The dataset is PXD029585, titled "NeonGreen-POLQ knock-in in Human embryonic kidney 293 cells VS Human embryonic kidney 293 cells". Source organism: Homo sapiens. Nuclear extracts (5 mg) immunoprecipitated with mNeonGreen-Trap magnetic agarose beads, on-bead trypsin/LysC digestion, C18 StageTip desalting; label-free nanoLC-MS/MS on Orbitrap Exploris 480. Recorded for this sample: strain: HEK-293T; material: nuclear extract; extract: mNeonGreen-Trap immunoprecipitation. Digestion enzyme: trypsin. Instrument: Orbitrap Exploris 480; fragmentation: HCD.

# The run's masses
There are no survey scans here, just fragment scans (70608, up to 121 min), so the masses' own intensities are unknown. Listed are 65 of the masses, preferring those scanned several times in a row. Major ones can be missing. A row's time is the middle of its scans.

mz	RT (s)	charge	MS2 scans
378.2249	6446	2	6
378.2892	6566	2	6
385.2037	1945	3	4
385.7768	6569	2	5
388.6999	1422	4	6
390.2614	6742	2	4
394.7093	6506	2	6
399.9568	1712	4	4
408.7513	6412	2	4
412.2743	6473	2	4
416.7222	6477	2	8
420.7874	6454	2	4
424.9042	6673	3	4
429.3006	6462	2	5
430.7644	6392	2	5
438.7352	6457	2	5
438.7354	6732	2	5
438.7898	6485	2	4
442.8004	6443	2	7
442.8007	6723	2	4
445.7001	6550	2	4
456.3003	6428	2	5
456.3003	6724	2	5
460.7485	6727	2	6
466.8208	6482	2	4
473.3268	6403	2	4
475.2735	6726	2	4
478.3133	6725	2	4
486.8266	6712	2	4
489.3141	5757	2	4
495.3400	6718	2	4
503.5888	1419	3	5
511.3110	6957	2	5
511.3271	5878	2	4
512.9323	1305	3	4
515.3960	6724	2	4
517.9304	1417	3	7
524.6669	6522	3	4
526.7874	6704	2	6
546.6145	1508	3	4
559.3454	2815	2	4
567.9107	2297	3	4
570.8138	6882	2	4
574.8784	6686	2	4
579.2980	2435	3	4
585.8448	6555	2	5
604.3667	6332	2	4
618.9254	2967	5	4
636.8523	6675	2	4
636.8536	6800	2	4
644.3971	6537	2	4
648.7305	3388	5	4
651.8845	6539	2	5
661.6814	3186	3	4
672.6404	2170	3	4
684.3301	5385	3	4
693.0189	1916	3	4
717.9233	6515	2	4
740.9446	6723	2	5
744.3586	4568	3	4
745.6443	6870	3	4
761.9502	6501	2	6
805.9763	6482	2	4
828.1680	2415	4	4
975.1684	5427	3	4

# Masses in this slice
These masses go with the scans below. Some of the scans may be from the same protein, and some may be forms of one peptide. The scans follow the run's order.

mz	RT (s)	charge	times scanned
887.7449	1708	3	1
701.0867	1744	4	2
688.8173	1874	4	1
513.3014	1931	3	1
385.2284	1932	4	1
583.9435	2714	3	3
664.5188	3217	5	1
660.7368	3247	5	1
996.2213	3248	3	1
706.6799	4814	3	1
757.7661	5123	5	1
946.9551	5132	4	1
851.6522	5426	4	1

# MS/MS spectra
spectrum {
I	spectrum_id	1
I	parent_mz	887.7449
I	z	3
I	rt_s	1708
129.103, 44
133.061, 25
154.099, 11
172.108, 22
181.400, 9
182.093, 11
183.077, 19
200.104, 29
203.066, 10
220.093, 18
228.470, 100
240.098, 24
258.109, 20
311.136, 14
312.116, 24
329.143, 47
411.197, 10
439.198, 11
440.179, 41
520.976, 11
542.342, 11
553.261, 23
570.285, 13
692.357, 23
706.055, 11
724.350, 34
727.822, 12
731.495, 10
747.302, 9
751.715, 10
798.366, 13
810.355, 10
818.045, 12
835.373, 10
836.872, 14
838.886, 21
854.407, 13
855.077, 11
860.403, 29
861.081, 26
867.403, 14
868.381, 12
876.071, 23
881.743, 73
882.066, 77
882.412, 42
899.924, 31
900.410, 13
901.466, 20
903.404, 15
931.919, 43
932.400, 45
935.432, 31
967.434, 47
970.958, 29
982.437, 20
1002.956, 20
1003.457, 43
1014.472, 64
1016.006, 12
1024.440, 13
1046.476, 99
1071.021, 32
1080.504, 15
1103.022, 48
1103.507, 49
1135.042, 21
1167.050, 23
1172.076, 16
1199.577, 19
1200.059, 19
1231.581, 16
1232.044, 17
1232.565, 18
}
Peak assignments: 542.34 (y_5); 901.47 (y_8); 724.35 (y_13++); 838.89 (y_16++); 903.40 (y_17++); 931.92 (y_18++); 967.43 (y_19++); 1002.96 (y_20++); 1046.48 (y_21++); 1103.02 (y_22++); 1167.05 (y_23++); 1231.58 (y_24++); 200.10 (b_2); 329.14 (b_3); 570.29 (b_5); 129.10 (y_1-H2O); 692.36 (y_13-CH4SO++); 899.92 (y_18-CH4SO++); 970.96 (y_20-CH4SO++); 1014.47 (y_21-CH4SO++); 1071.02 (y_22-CH4SO++); 1135.04 (y_23-CH4SO++); 182.09 (b_2-H2O); 183.08 (b_2-NH3); 311.14 (b_3-H2O); 312.12 (b_3-NH3); 439.20 (b_4-H2O); 440.18 (b_4-NH3); 553.26 (b_5-NH3); 172.11 (a_2); 881.74 (prec-H2O+++); 882.07 (prec-NH3+++); 240.10 (int(EQ-H2O)); 258.11 (int(EQ)); 1003.46 (y_20++ M+1)
Best candidate: QAEQLSAAGEGGDAGRM[Oxidation]DTEEARPAK [90%]
Protein: RNA-binding protein PNO1 (PNO1, Q9NRX1)

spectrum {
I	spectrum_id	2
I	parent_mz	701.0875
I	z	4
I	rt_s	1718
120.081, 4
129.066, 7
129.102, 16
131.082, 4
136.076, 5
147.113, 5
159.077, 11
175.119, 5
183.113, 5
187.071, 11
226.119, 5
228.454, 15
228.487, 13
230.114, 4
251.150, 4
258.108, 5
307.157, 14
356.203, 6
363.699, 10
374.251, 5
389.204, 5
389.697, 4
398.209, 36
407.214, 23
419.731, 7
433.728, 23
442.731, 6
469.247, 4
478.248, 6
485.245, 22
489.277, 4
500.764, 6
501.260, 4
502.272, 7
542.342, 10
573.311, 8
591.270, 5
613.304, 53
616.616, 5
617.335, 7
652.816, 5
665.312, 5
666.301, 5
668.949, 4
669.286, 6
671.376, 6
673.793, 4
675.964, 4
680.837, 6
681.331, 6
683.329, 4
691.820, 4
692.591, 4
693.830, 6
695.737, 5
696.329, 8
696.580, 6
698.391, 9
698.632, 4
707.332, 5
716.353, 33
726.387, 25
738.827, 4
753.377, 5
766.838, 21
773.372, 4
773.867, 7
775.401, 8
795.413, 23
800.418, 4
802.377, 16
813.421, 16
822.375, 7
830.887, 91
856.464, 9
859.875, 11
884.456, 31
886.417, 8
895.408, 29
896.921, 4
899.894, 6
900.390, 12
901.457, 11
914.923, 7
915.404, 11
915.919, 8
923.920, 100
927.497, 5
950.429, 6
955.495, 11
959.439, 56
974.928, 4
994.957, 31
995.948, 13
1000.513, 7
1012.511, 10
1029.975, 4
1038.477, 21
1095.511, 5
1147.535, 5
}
Peak assignments: 147.11 (y_1); 542.34 (y_5); 671.38 (y_6); 800.42 (y_7); 1147.54 (y_10); 680.84 (y_12++); 716.35 (y_13++); 773.87 (y_14++); 802.38 (y_15++); 830.89 (y_16++); 895.41 (y_17++); 923.92 (y_18++); 959.44 (y_19++); 994.96 (y_20++); 1038.48 (y_21++); 356.20 (b_3); 485.25 (b_4); 613.30 (b_5); 307.16 (b_5++); 726.39 (b_6); 363.70 (b_6++); 813.42 (b_7); 407.21 (b_7++); 884.46 (b_8); 442.73 (b_8++); 955.50 (b_9); 478.25 (b_9++); 1012.51 (b_10); 129.10 (y_1-H2O); 822.38 (y_16-NH3++); 914.92 (y_18-H2O++); 915.40 (y_18-NH3++); 950.43 (y_19-H2O++); 795.41 (b_7-H2O); 398.21 (b_7-H2O++); 433.73 (b_8-H2O++); 469.25 (b_9-H2O++); 698.39 (a_6); 856.46 (a_8); 927.50 (a_9); 696.58 (prec-H2O++++); 129.07 (int(AG)); 131.08 (int(SA-CO)); 159.08 (int(SA)); 187.07 (int(GE)); 230.11 (int(SAA)); 258.11 (int(EQ))
Best candidate: RQAEQLSAAGEGGDAGRMDTEEARPAK [99%]
Protein: RNA-binding protein PNO1 (PNO1, Q9NRX1)

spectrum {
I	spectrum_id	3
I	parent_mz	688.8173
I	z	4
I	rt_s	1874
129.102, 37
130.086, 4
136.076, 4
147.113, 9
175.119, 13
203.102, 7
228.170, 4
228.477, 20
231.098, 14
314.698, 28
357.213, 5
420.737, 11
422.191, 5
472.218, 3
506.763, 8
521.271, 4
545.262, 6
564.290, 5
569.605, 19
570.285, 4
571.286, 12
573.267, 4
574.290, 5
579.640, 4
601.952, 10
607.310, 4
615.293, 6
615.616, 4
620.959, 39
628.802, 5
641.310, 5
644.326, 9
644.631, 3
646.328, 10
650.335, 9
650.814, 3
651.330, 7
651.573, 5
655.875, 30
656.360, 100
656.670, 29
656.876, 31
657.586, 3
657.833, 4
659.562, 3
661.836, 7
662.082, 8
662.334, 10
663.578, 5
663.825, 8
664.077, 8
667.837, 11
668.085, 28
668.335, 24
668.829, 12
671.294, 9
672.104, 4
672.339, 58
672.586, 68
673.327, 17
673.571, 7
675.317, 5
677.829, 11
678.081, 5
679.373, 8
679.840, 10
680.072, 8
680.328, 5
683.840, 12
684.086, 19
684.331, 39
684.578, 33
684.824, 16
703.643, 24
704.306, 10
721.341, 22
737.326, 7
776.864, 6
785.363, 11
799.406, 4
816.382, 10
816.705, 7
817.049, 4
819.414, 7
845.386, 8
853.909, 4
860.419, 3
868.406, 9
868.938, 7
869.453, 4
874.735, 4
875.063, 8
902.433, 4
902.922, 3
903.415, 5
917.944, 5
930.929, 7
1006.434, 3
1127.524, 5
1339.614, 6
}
Peak assignments: 175.12 (y_1); 574.29 (y_6); 799.41 (y_9); 506.76 (y_11++); 571.29 (y_12++); 628.80 (y_13++); 721.34 (y_15++); 785.36 (y_16++); 853.91 (y_17++); 569.61 (y_17+++); 902.43 (y_18++); 601.95 (y_18+++); 930.93 (y_19++); 620.96 (y_19+++); 1006.43 (y_20++); 671.29 (y_20+++); 703.64 (y_21+++); 737.33 (y_22+++); 228.17 (b_2); 357.21 (b_3); 684.33 (y_14-NH3++); 776.86 (y_16-NH3++); 845.39 (y_17-NH3++)
Best candidate: VKEWTPC[Trioxidation]GPHQGQDEGRGPAPGSGTR [85%]
Protein: Sterile alpha motif domain-containing protein 1 (SAMD1, Q6SPF0)

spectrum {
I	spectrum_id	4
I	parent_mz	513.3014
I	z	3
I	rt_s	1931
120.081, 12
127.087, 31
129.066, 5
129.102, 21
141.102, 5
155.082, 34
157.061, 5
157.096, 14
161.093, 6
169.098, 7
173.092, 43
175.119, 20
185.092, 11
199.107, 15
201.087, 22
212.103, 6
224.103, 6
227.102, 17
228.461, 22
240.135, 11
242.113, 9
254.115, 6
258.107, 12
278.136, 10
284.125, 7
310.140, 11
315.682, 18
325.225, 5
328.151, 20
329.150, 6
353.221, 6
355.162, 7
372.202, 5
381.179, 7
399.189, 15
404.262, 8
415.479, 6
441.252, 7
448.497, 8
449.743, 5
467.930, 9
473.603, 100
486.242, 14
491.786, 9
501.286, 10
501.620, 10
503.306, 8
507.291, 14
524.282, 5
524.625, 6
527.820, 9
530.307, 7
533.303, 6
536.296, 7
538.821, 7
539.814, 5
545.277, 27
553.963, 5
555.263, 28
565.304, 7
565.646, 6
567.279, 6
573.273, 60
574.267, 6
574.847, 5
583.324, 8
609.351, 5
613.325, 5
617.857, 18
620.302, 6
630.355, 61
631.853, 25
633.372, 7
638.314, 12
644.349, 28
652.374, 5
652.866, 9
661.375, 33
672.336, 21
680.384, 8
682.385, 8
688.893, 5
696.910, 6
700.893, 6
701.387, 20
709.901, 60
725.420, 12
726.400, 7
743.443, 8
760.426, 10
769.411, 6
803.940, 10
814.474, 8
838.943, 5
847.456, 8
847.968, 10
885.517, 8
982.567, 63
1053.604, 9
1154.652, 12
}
Peak assignments: 175.12 (y_1); 527.82 (y_9++); 129.07 (b_2); 680.38 (b_8); 583.32 (b_12++); 682.39 (b_14++); 696.91 (y_13-NH3++); 725.42 (y_14-NH3++); 507.29 (prec-H2O+++)
Best candidate: AGGAARPVSLREVVR [90%]
Protein: Sterile alpha motif domain-containing protein 1 (SAMD1, Q6SPF0)
Another precursor seems to contribute: RNTNSVPETAPAAIPETKR, 4+, precursor 513.78. Ions: 404.26 (y_3); 486.24 (b_4); 533.30 (y_4); 573.27 (b_5); 630.36 (y_5); 743.44 (y_6); 814.47 (y_7); 885.52 (y_8); 982.57 (y_9); 1053.60 (y_10); 1154.65 (y_11)

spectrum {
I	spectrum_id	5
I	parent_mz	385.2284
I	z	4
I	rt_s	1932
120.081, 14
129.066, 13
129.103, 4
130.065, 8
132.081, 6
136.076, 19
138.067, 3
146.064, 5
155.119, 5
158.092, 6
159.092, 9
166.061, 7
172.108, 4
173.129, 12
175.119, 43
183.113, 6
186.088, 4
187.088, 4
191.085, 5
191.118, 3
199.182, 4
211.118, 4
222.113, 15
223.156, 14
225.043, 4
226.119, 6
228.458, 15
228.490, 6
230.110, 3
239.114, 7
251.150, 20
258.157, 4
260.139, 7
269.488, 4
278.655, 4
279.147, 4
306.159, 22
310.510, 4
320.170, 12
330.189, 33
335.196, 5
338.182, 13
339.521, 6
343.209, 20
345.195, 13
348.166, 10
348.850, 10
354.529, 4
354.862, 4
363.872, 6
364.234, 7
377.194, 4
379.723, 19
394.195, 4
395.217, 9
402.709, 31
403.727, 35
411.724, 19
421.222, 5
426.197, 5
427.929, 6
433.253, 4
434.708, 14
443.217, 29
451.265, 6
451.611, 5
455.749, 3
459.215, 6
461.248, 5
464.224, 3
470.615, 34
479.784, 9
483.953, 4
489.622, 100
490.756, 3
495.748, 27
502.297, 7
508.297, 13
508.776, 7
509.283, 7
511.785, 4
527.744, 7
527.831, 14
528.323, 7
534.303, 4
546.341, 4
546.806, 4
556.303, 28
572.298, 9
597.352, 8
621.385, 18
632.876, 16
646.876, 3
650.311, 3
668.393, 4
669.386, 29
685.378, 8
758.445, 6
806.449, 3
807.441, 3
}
Same neutral mass as scan 4, at another charge and at about the same time. Shared peaks include scan 4's b_2, y_1 and y_9++.
Peak assignments: 175.12 (y_1); 502.30 (y_4); 527.83 (y_9++); 427.93 (y_11+++); 451.61 (y_12+++); 470.62 (y_13+++); 489.62 (y_14+++); 129.07 (b_2); 186.09 (b_3); 597.35 (y_10-NH3++); 632.88 (y_11-NH3++); 668.39 (y_12-NH3++); 239.11 (b_4-H2O); 158.09 (a_3)
Best candidate: AGGAARPVSLREVVR [95%]
Protein: Sterile alpha motif domain-containing protein 1 (SAMD1, Q6SPF0)
Another precursor seems to contribute: M[Oxidation]SIHLIHMR, 3+, precursor 385.20. Ions: 306.16 (y_2); 443.22 (y_3); 556.30 (y_4); 669.39 (y_5); 806.45 (y_6)

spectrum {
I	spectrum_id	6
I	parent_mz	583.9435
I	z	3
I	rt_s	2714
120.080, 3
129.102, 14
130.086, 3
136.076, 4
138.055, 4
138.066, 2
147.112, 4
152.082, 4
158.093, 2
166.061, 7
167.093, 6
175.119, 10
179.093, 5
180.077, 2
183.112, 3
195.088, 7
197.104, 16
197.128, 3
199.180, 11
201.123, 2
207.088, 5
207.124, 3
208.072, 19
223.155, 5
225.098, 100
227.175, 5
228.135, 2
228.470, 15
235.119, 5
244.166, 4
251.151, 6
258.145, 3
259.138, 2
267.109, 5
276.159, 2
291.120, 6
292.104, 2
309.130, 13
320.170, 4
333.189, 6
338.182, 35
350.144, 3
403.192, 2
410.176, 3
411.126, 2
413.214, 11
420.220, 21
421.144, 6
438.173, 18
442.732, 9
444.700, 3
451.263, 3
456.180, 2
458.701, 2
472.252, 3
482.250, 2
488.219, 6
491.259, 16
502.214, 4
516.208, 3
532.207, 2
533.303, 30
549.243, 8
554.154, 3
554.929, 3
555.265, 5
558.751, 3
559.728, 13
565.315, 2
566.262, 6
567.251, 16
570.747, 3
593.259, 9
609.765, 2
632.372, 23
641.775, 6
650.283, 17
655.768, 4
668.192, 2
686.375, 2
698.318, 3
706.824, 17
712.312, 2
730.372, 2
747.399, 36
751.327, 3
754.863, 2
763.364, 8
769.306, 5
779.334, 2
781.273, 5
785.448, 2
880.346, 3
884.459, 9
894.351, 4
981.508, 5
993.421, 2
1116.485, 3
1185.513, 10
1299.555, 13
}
Peak assignments: no assignments
Best candidate: unknown

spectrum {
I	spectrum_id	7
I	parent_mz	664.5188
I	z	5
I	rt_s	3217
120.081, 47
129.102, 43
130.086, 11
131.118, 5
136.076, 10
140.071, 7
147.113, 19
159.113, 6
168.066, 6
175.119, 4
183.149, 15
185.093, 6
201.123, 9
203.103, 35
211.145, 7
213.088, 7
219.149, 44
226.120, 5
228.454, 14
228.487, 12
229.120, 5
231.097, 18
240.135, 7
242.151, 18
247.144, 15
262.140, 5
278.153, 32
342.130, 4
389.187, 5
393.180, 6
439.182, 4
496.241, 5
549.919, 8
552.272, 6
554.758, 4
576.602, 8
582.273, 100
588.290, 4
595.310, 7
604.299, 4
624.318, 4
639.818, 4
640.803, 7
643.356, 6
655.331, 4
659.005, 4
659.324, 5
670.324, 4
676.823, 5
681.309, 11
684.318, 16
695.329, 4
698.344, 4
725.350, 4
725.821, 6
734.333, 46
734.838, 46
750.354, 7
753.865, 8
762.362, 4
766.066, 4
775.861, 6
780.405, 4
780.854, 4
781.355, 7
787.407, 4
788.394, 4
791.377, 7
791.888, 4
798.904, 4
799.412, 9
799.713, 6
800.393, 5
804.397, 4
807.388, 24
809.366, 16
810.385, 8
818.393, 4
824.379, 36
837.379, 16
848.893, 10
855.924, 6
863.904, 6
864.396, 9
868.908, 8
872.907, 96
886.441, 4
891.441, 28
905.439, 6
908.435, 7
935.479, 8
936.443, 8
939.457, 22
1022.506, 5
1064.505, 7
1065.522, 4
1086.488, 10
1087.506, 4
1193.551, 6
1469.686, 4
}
Peak assignments: 147.11 (y_1); 262.14 (y_2); 496.24 (y_4); 595.31 (y_5); 807.39 (y_7); 935.48 (y_8); 1064.51 (y_9); 1193.55 (y_10); 640.80 (y_11++); 684.32 (y_12++); 734.84 (y_13++); 791.38 (y_14++); 848.89 (y_15++); 905.44 (y_16++); 231.10 (b_2); 868.91 (b_16++); 908.44 (b_25+++); 129.10 (y_1-H2O); 130.09 (y_1-NH3); 588.29 (y_10-H2O++); 213.09 (b_2-H2O); 203.10 (a_2); 120.08 (immonium F)
Best candidate: TEGDLQGDHQKEVALDITSSEEKPDVSFDK with an M+1 precursor [98%]
Protein: Complex I intermediate-associated protein 30, mitochondrial (NDUFAF1, Q9Y375)

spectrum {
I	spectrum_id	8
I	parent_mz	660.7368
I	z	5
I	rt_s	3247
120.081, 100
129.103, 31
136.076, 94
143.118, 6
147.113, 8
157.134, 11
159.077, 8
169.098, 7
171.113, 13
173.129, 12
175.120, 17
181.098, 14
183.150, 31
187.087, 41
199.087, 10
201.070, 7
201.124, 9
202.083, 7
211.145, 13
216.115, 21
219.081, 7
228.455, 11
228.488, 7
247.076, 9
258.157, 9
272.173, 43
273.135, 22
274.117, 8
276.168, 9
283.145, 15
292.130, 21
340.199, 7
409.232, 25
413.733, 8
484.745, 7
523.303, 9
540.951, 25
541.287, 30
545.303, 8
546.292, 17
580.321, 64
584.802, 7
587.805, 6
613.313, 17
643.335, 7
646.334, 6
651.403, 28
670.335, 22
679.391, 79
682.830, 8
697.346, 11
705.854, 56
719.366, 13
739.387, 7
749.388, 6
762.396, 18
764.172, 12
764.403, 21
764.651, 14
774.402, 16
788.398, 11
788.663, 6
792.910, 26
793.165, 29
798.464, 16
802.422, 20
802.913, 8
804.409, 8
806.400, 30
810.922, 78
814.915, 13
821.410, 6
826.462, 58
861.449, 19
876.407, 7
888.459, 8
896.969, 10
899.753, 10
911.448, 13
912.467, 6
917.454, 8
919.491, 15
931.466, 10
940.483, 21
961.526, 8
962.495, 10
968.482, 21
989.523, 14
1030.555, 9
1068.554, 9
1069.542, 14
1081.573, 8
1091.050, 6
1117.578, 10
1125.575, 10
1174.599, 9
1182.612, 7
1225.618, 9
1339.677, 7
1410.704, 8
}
Peak assignments: 175.12 (y_1); 276.17 (y_2); 719.37 (y_6); 806.40 (y_7); 919.49 (y_8); 545.30 (y_10++); 682.83 (y_13++); 247.08 (b_2); 814.92 (b_14++); 258.16 (y_2-H2O); 788.40 (y_7-H2O); 219.08 (a_2); 120.08 (immonium F)
Best candidate: MDTEEARPAKRPVFPPLCGDGLLSGKEETR [90%]
Protein: RNA-binding protein PNO1 (PNO1, Q9NRX1)

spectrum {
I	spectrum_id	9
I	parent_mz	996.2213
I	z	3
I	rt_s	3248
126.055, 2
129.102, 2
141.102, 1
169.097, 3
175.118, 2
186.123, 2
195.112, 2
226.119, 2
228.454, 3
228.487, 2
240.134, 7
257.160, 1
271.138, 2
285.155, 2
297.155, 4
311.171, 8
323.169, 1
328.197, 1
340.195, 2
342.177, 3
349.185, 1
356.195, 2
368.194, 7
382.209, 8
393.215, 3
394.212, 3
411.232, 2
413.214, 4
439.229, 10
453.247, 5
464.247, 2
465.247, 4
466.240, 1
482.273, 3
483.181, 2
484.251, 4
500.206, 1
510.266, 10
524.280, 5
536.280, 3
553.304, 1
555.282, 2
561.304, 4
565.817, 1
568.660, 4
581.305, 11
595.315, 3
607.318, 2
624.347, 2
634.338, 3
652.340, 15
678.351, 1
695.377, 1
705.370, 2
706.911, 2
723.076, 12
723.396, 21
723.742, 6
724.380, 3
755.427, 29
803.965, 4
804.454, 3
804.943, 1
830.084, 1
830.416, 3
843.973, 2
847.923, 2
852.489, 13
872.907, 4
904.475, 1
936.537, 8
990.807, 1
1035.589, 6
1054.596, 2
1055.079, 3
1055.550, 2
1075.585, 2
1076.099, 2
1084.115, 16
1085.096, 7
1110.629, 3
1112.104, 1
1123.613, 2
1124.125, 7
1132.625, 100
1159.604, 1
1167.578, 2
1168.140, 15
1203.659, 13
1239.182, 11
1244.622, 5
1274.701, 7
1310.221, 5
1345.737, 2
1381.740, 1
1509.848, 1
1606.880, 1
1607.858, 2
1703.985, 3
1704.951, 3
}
Peak assignments: 175.12 (y_1); 706.91 (y_15++); 1509.85 (y_16); 755.43 (y_16++); 803.97 (y_17++); 1703.99 (y_18); 852.49 (y_18++); 936.54 (y_20++); 1035.59 (y_22++); 1084.12 (y_23++); 1132.63 (y_24++); 1168.14 (y_25++); 1203.66 (y_26++); 1239.18 (y_27++); 1274.70 (y_28++); 1310.22 (y_29++); 1345.74 (y_30++); 226.12 (b_3); 297.16 (b_4); 368.19 (b_5); 439.23 (b_6); 510.27 (b_7); 581.31 (b_8); 652.34 (b_9); 565.82 (y_12-NH3++); 843.97 (y_18-NH3++); 1075.59 (y_23-NH3++); 1123.61 (y_24-H2O++); 1124.13 (y_24-NH3++); 634.34 (b_9-H2O); 705.37 (b_10-H2O); 340.20 (a_5); 411.23 (a_6); 482.27 (a_7); 624.35 (a_9); 141.10 (int(AP-CO)); 169.10 (int(AP)); 195.11 (int(PP)); 240.13 (int(APA)); 285.16 (int(AAAA)); 311.17 (int(APAA)); 382.21 (int(PAAAA)); 393.22 (int(PPPT)); 453.25 (int(PAAAAA)); 464.25 (int(PPTPA)); 561.30 (int(PPPTPA))
Best candidate: GAPAAAAAAAPPPTPAPPPPPAPVAAAAPARAPR [90%]
Protein: Sterile alpha motif domain-containing protein 1 (SAMD1, Q6SPF0)

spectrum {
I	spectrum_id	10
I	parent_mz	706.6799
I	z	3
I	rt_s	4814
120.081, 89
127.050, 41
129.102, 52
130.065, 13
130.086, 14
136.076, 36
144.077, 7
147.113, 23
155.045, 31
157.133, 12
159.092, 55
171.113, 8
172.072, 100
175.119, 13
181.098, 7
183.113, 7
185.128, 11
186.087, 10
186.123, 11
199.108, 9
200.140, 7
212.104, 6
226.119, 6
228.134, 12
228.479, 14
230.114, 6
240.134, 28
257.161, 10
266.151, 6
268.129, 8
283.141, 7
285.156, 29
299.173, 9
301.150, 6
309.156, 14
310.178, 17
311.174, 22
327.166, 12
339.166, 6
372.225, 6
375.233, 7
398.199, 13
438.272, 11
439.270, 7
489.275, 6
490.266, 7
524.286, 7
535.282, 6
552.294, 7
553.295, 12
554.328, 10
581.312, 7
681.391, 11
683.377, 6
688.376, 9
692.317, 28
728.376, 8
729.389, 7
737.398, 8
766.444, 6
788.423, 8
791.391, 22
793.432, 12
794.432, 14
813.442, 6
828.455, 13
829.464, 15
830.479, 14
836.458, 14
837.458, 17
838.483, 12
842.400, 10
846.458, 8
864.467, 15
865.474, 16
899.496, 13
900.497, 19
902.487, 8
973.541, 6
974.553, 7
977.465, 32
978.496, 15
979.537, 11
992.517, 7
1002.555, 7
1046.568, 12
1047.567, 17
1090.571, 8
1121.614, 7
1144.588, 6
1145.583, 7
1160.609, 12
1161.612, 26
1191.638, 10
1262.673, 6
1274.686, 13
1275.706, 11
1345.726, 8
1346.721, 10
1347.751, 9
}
Peak assignments: 175.12 (y_1); 375.23 (y_3); 490.27 (y_4); 692.32 (y_6); 791.39 (y_7); 977.47 (y_8); 1090.57 (y_9); 212.10 (b_2); 842.40 (b_8); 257.16 (y_2-NH3); 159.09 (immonium W)
Best candidate: NPLSTSNQWLWVSDDTVR [90%]
Protein: Ubiquitin carboxyl-terminal hydrolase 30 (USP30, Q70CQ3)

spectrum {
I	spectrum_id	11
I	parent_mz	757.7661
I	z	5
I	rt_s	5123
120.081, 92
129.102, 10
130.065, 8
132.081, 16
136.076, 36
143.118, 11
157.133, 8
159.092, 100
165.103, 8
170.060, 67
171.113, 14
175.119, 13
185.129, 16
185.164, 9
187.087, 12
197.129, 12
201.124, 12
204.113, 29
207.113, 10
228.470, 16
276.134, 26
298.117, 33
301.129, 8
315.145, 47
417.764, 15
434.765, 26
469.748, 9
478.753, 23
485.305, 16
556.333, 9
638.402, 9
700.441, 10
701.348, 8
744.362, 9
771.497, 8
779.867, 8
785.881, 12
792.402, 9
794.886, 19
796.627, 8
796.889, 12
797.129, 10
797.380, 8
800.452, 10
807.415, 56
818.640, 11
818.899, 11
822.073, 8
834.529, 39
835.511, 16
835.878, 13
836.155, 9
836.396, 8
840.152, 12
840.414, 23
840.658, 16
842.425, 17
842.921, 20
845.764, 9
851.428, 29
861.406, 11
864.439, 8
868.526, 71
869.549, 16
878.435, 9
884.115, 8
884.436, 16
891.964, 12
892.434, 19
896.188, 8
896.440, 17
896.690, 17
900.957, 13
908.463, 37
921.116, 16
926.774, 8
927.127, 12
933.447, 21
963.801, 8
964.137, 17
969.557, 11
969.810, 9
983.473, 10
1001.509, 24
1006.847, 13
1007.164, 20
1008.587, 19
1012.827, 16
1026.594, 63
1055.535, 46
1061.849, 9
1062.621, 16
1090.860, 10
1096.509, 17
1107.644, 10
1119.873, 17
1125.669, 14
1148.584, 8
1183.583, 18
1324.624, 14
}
Peak assignments: 175.12 (y_1); 556.33 (y_4); 478.75 (y_7++); 744.36 (y_12++); 794.89 (y_13++); 851.43 (y_14++); 900.96 (y_15++); 822.07 (y_20+++); 845.76 (y_21+++); 884.12 (y_22+++); 926.77 (y_23+++); 969.81 (y_24+++); 1012.83 (y_25+++); 1061.85 (y_26+++); 1090.86 (y_27+++); 1119.87 (y_28+++); 315.15 (b_2); 469.75 (y_7-H2O++); 785.88 (y_13-H2O++); 842.43 (y_14-H2O++); 842.92 (y_14-NH3++); 891.96 (y_15-H2O++); 892.43 (y_15-NH3++); 298.12 (b_2-NH3); 120.08 (immonium F); 159.09 (immonium W)
Best candidate: WQISSFEEQDAHELFHVITSSLEDERDRQPR [99%]
Protein: Ubiquitin carboxyl-terminal hydrolase 30 (USP30, Q70CQ3)
Another precursor seems to contribute: AVIGMTAGATGAFVGTPAEVALIR, 3+, precursor 758.42. Ions: 171.11 (b_2); 700.44 (y_6); 868.53 (y_8); 1001.51 (b_12); 1026.59 (y_10); 1125.67 (y_11); 1148.58 (b_13)

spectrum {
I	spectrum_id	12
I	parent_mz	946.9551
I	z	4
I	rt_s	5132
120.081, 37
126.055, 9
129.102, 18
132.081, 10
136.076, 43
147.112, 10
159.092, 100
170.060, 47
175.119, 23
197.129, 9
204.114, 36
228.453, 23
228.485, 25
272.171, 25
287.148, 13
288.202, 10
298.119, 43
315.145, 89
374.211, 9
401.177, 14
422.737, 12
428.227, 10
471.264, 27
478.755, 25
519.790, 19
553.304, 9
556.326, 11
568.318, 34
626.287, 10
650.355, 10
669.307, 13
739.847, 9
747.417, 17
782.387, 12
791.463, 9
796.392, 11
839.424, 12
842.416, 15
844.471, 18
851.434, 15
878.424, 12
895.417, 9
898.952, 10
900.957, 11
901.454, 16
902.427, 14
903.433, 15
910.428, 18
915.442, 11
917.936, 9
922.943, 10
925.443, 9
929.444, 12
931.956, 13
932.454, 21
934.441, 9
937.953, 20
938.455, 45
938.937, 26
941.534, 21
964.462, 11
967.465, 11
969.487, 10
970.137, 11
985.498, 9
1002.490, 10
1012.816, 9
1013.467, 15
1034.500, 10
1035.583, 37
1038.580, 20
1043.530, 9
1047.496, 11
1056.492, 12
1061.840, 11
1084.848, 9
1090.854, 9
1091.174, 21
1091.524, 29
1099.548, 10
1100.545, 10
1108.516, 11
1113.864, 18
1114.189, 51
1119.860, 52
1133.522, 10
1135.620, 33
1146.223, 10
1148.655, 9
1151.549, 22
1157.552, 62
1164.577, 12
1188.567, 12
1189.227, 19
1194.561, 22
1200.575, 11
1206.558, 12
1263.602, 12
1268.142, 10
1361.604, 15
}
Same neutral mass as scan 11, in a different charge state and at about the same time. The peaks in common include that scan's y_4, y_7++, y_14++, y_15++, y_25+++, y_26+++, y_27+++ and y_28+++.
Peak assignments: 175.12 (y_1); 272.17 (y_2); 556.33 (y_4); 478.76 (y_7++); 1200.58 (y_9); 851.43 (y_14++); 900.96 (y_15++); 969.49 (y_16++); 1099.55 (y_18++); 1268.14 (y_21++); 1012.82 (y_25+++); 1061.84 (y_26+++); 1090.85 (y_27+++); 1119.86 (y_28+++); 1157.55 (y_29+++); 315.15 (b_2); 428.23 (b_3); 842.42 (y_14-H2O++); 1034.50 (y_17-NH3++); 298.12 (b_2-NH3); 287.15 (a_2); 401.18 (int(DER)); 120.08 (immonium F); 159.09 (immonium W); 901.45 (y_15++ M+1)
Best candidate: WQISSFEEQDAHELFHVITSSLEDERDRQPR [99%]
Protein: Ubiquitin carboxyl-terminal hydrolase 30 (USP30, Q70CQ3)

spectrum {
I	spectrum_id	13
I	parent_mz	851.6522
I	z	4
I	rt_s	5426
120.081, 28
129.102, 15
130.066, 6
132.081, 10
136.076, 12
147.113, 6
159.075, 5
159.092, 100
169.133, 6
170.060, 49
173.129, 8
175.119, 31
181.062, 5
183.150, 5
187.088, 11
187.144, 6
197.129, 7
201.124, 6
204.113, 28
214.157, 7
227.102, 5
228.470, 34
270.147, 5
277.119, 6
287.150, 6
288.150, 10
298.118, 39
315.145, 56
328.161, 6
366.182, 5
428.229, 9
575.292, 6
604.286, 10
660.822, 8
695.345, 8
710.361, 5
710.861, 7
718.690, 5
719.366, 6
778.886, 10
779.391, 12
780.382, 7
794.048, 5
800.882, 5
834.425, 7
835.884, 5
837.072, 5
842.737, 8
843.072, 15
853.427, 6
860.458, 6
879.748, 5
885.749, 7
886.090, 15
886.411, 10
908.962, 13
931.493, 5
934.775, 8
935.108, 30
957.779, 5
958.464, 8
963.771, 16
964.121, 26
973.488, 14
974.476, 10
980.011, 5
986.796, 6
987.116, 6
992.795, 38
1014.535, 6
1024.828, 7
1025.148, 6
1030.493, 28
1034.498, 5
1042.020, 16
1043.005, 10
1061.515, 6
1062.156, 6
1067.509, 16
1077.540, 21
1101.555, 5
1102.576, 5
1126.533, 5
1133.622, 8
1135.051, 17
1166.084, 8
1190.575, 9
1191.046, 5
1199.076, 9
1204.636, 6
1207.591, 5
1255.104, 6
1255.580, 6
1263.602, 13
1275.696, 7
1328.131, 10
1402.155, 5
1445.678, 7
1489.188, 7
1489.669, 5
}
Compared with scan 12, the neutral mass is about 381.21 Da lighter. The peaks in common include scan 12's b_2, b_3 and y_1. Moved by the same mass, divided by the ion's charge: that scan's y_7++ to 288.15 (y_4++ here), y_14++ to 660.82 (y_11++ here), y_15++ to 710.36 (y_12++ here), y_16++ to 778.89 (y_13++ here), y_18++ to 908.96 (y_15++ here).
Peak assignments: 175.12 (y_1); 575.29 (y_4); 288.15 (y_4++); 604.29 (y_10++); 660.82 (y_11++); 710.36 (y_12++); 778.89 (y_13++); 908.96 (y_15++); 973.49 (y_16++); 1042.02 (y_17++); 1077.54 (y_18++); 718.69 (y_18+++); 1135.05 (y_19++); 1199.08 (y_20++); 1263.60 (y_21++); 842.74 (y_21+++); 1328.13 (y_22++); 885.75 (y_22+++); 934.78 (y_23+++); 963.77 (y_24+++); 992.80 (y_25+++); 1030.49 (y_26+++); 315.15 (b_2); 428.23 (b_3); 986.80 (b_25+++); 1126.53 (y_19-NH3++); 1190.58 (y_20-NH3++); 1255.10 (y_21-NH3++); 298.12 (b_2-NH3); 287.15 (a_2); 173.13 (int(IS-CO)); 201.12 (int(IS)); 277.12 (int(FE)); 120.08 (immonium F); 159.09 (immonium W); 710.86 (y_12++ M+1); 779.39 (y_13++ M+1); 843.07 (y_21+++ M+1); 886.09 (y_22+++ M+1)
Best candidate: WQISSFEEQDAHELFHVITSSLEDERDR [99%]
Protein: Ubiquitin carboxyl-terminal hydrolase 30 (USP30, Q70CQ3)

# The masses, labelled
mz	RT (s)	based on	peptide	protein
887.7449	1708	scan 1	QAEQLSAAGEGGDAGRM[Oxidation]DTEEARPAK	PNO1
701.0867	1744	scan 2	RQAEQLSAAGEGGDAGRMDTEEARPAK	PNO1
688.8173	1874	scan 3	VKEWTPC[Trioxidation]GPHQGQDEGRGPAPGSGTR	SAMD1
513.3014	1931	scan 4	AGGAARPVSLREVVR	SAMD1
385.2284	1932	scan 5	AGGAARPVSLREVVR	SAMD1
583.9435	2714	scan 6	unlabelled	-
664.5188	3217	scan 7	TEGDLQGDHQKEVALDITSSEEKPDVSFDK with an M+1 precursor	NDUFAF1
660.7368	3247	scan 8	MDTEEARPAKRPVFPPLCGDGLLSGKEETR	PNO1
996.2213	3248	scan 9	GAPAAAAAAAPPPTPAPPPPPAPVAAAAPARAPR	SAMD1
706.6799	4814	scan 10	NPLSTSNQWLWVSDDTVR	USP30
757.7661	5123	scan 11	WQISSFEEQDAHELFHVITSSLEDERDRQPR	USP30
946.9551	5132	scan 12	WQISSFEEQDAHELFHVITSSLEDERDRQPR	USP30
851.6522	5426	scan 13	WQISSFEEQDAHELFHVITSSLEDERDR	USP30

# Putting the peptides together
- Scans 1, 2 and 8: 3 peptides of RNA-binding protein PNO1 (PNO1, Q9NRX1). These scans cover residues 30-76 of its 252 residues.
- Scans 3, 4, 5 and 9: 3 peptides of Sterile alpha motif domain-containing protein 1 (SAMD1, Q6SPF0). These scans cover residues 117-150, 242-256 and 377-402 of its 538 residues.
- Scans 10, 11, 12 and 13: 3 peptides of Ubiquitin carboxyl-terminal hydrolase 30 (USP30, Q70CQ3). These scans cover residues 152-182 and 465-482 of its 517 residues.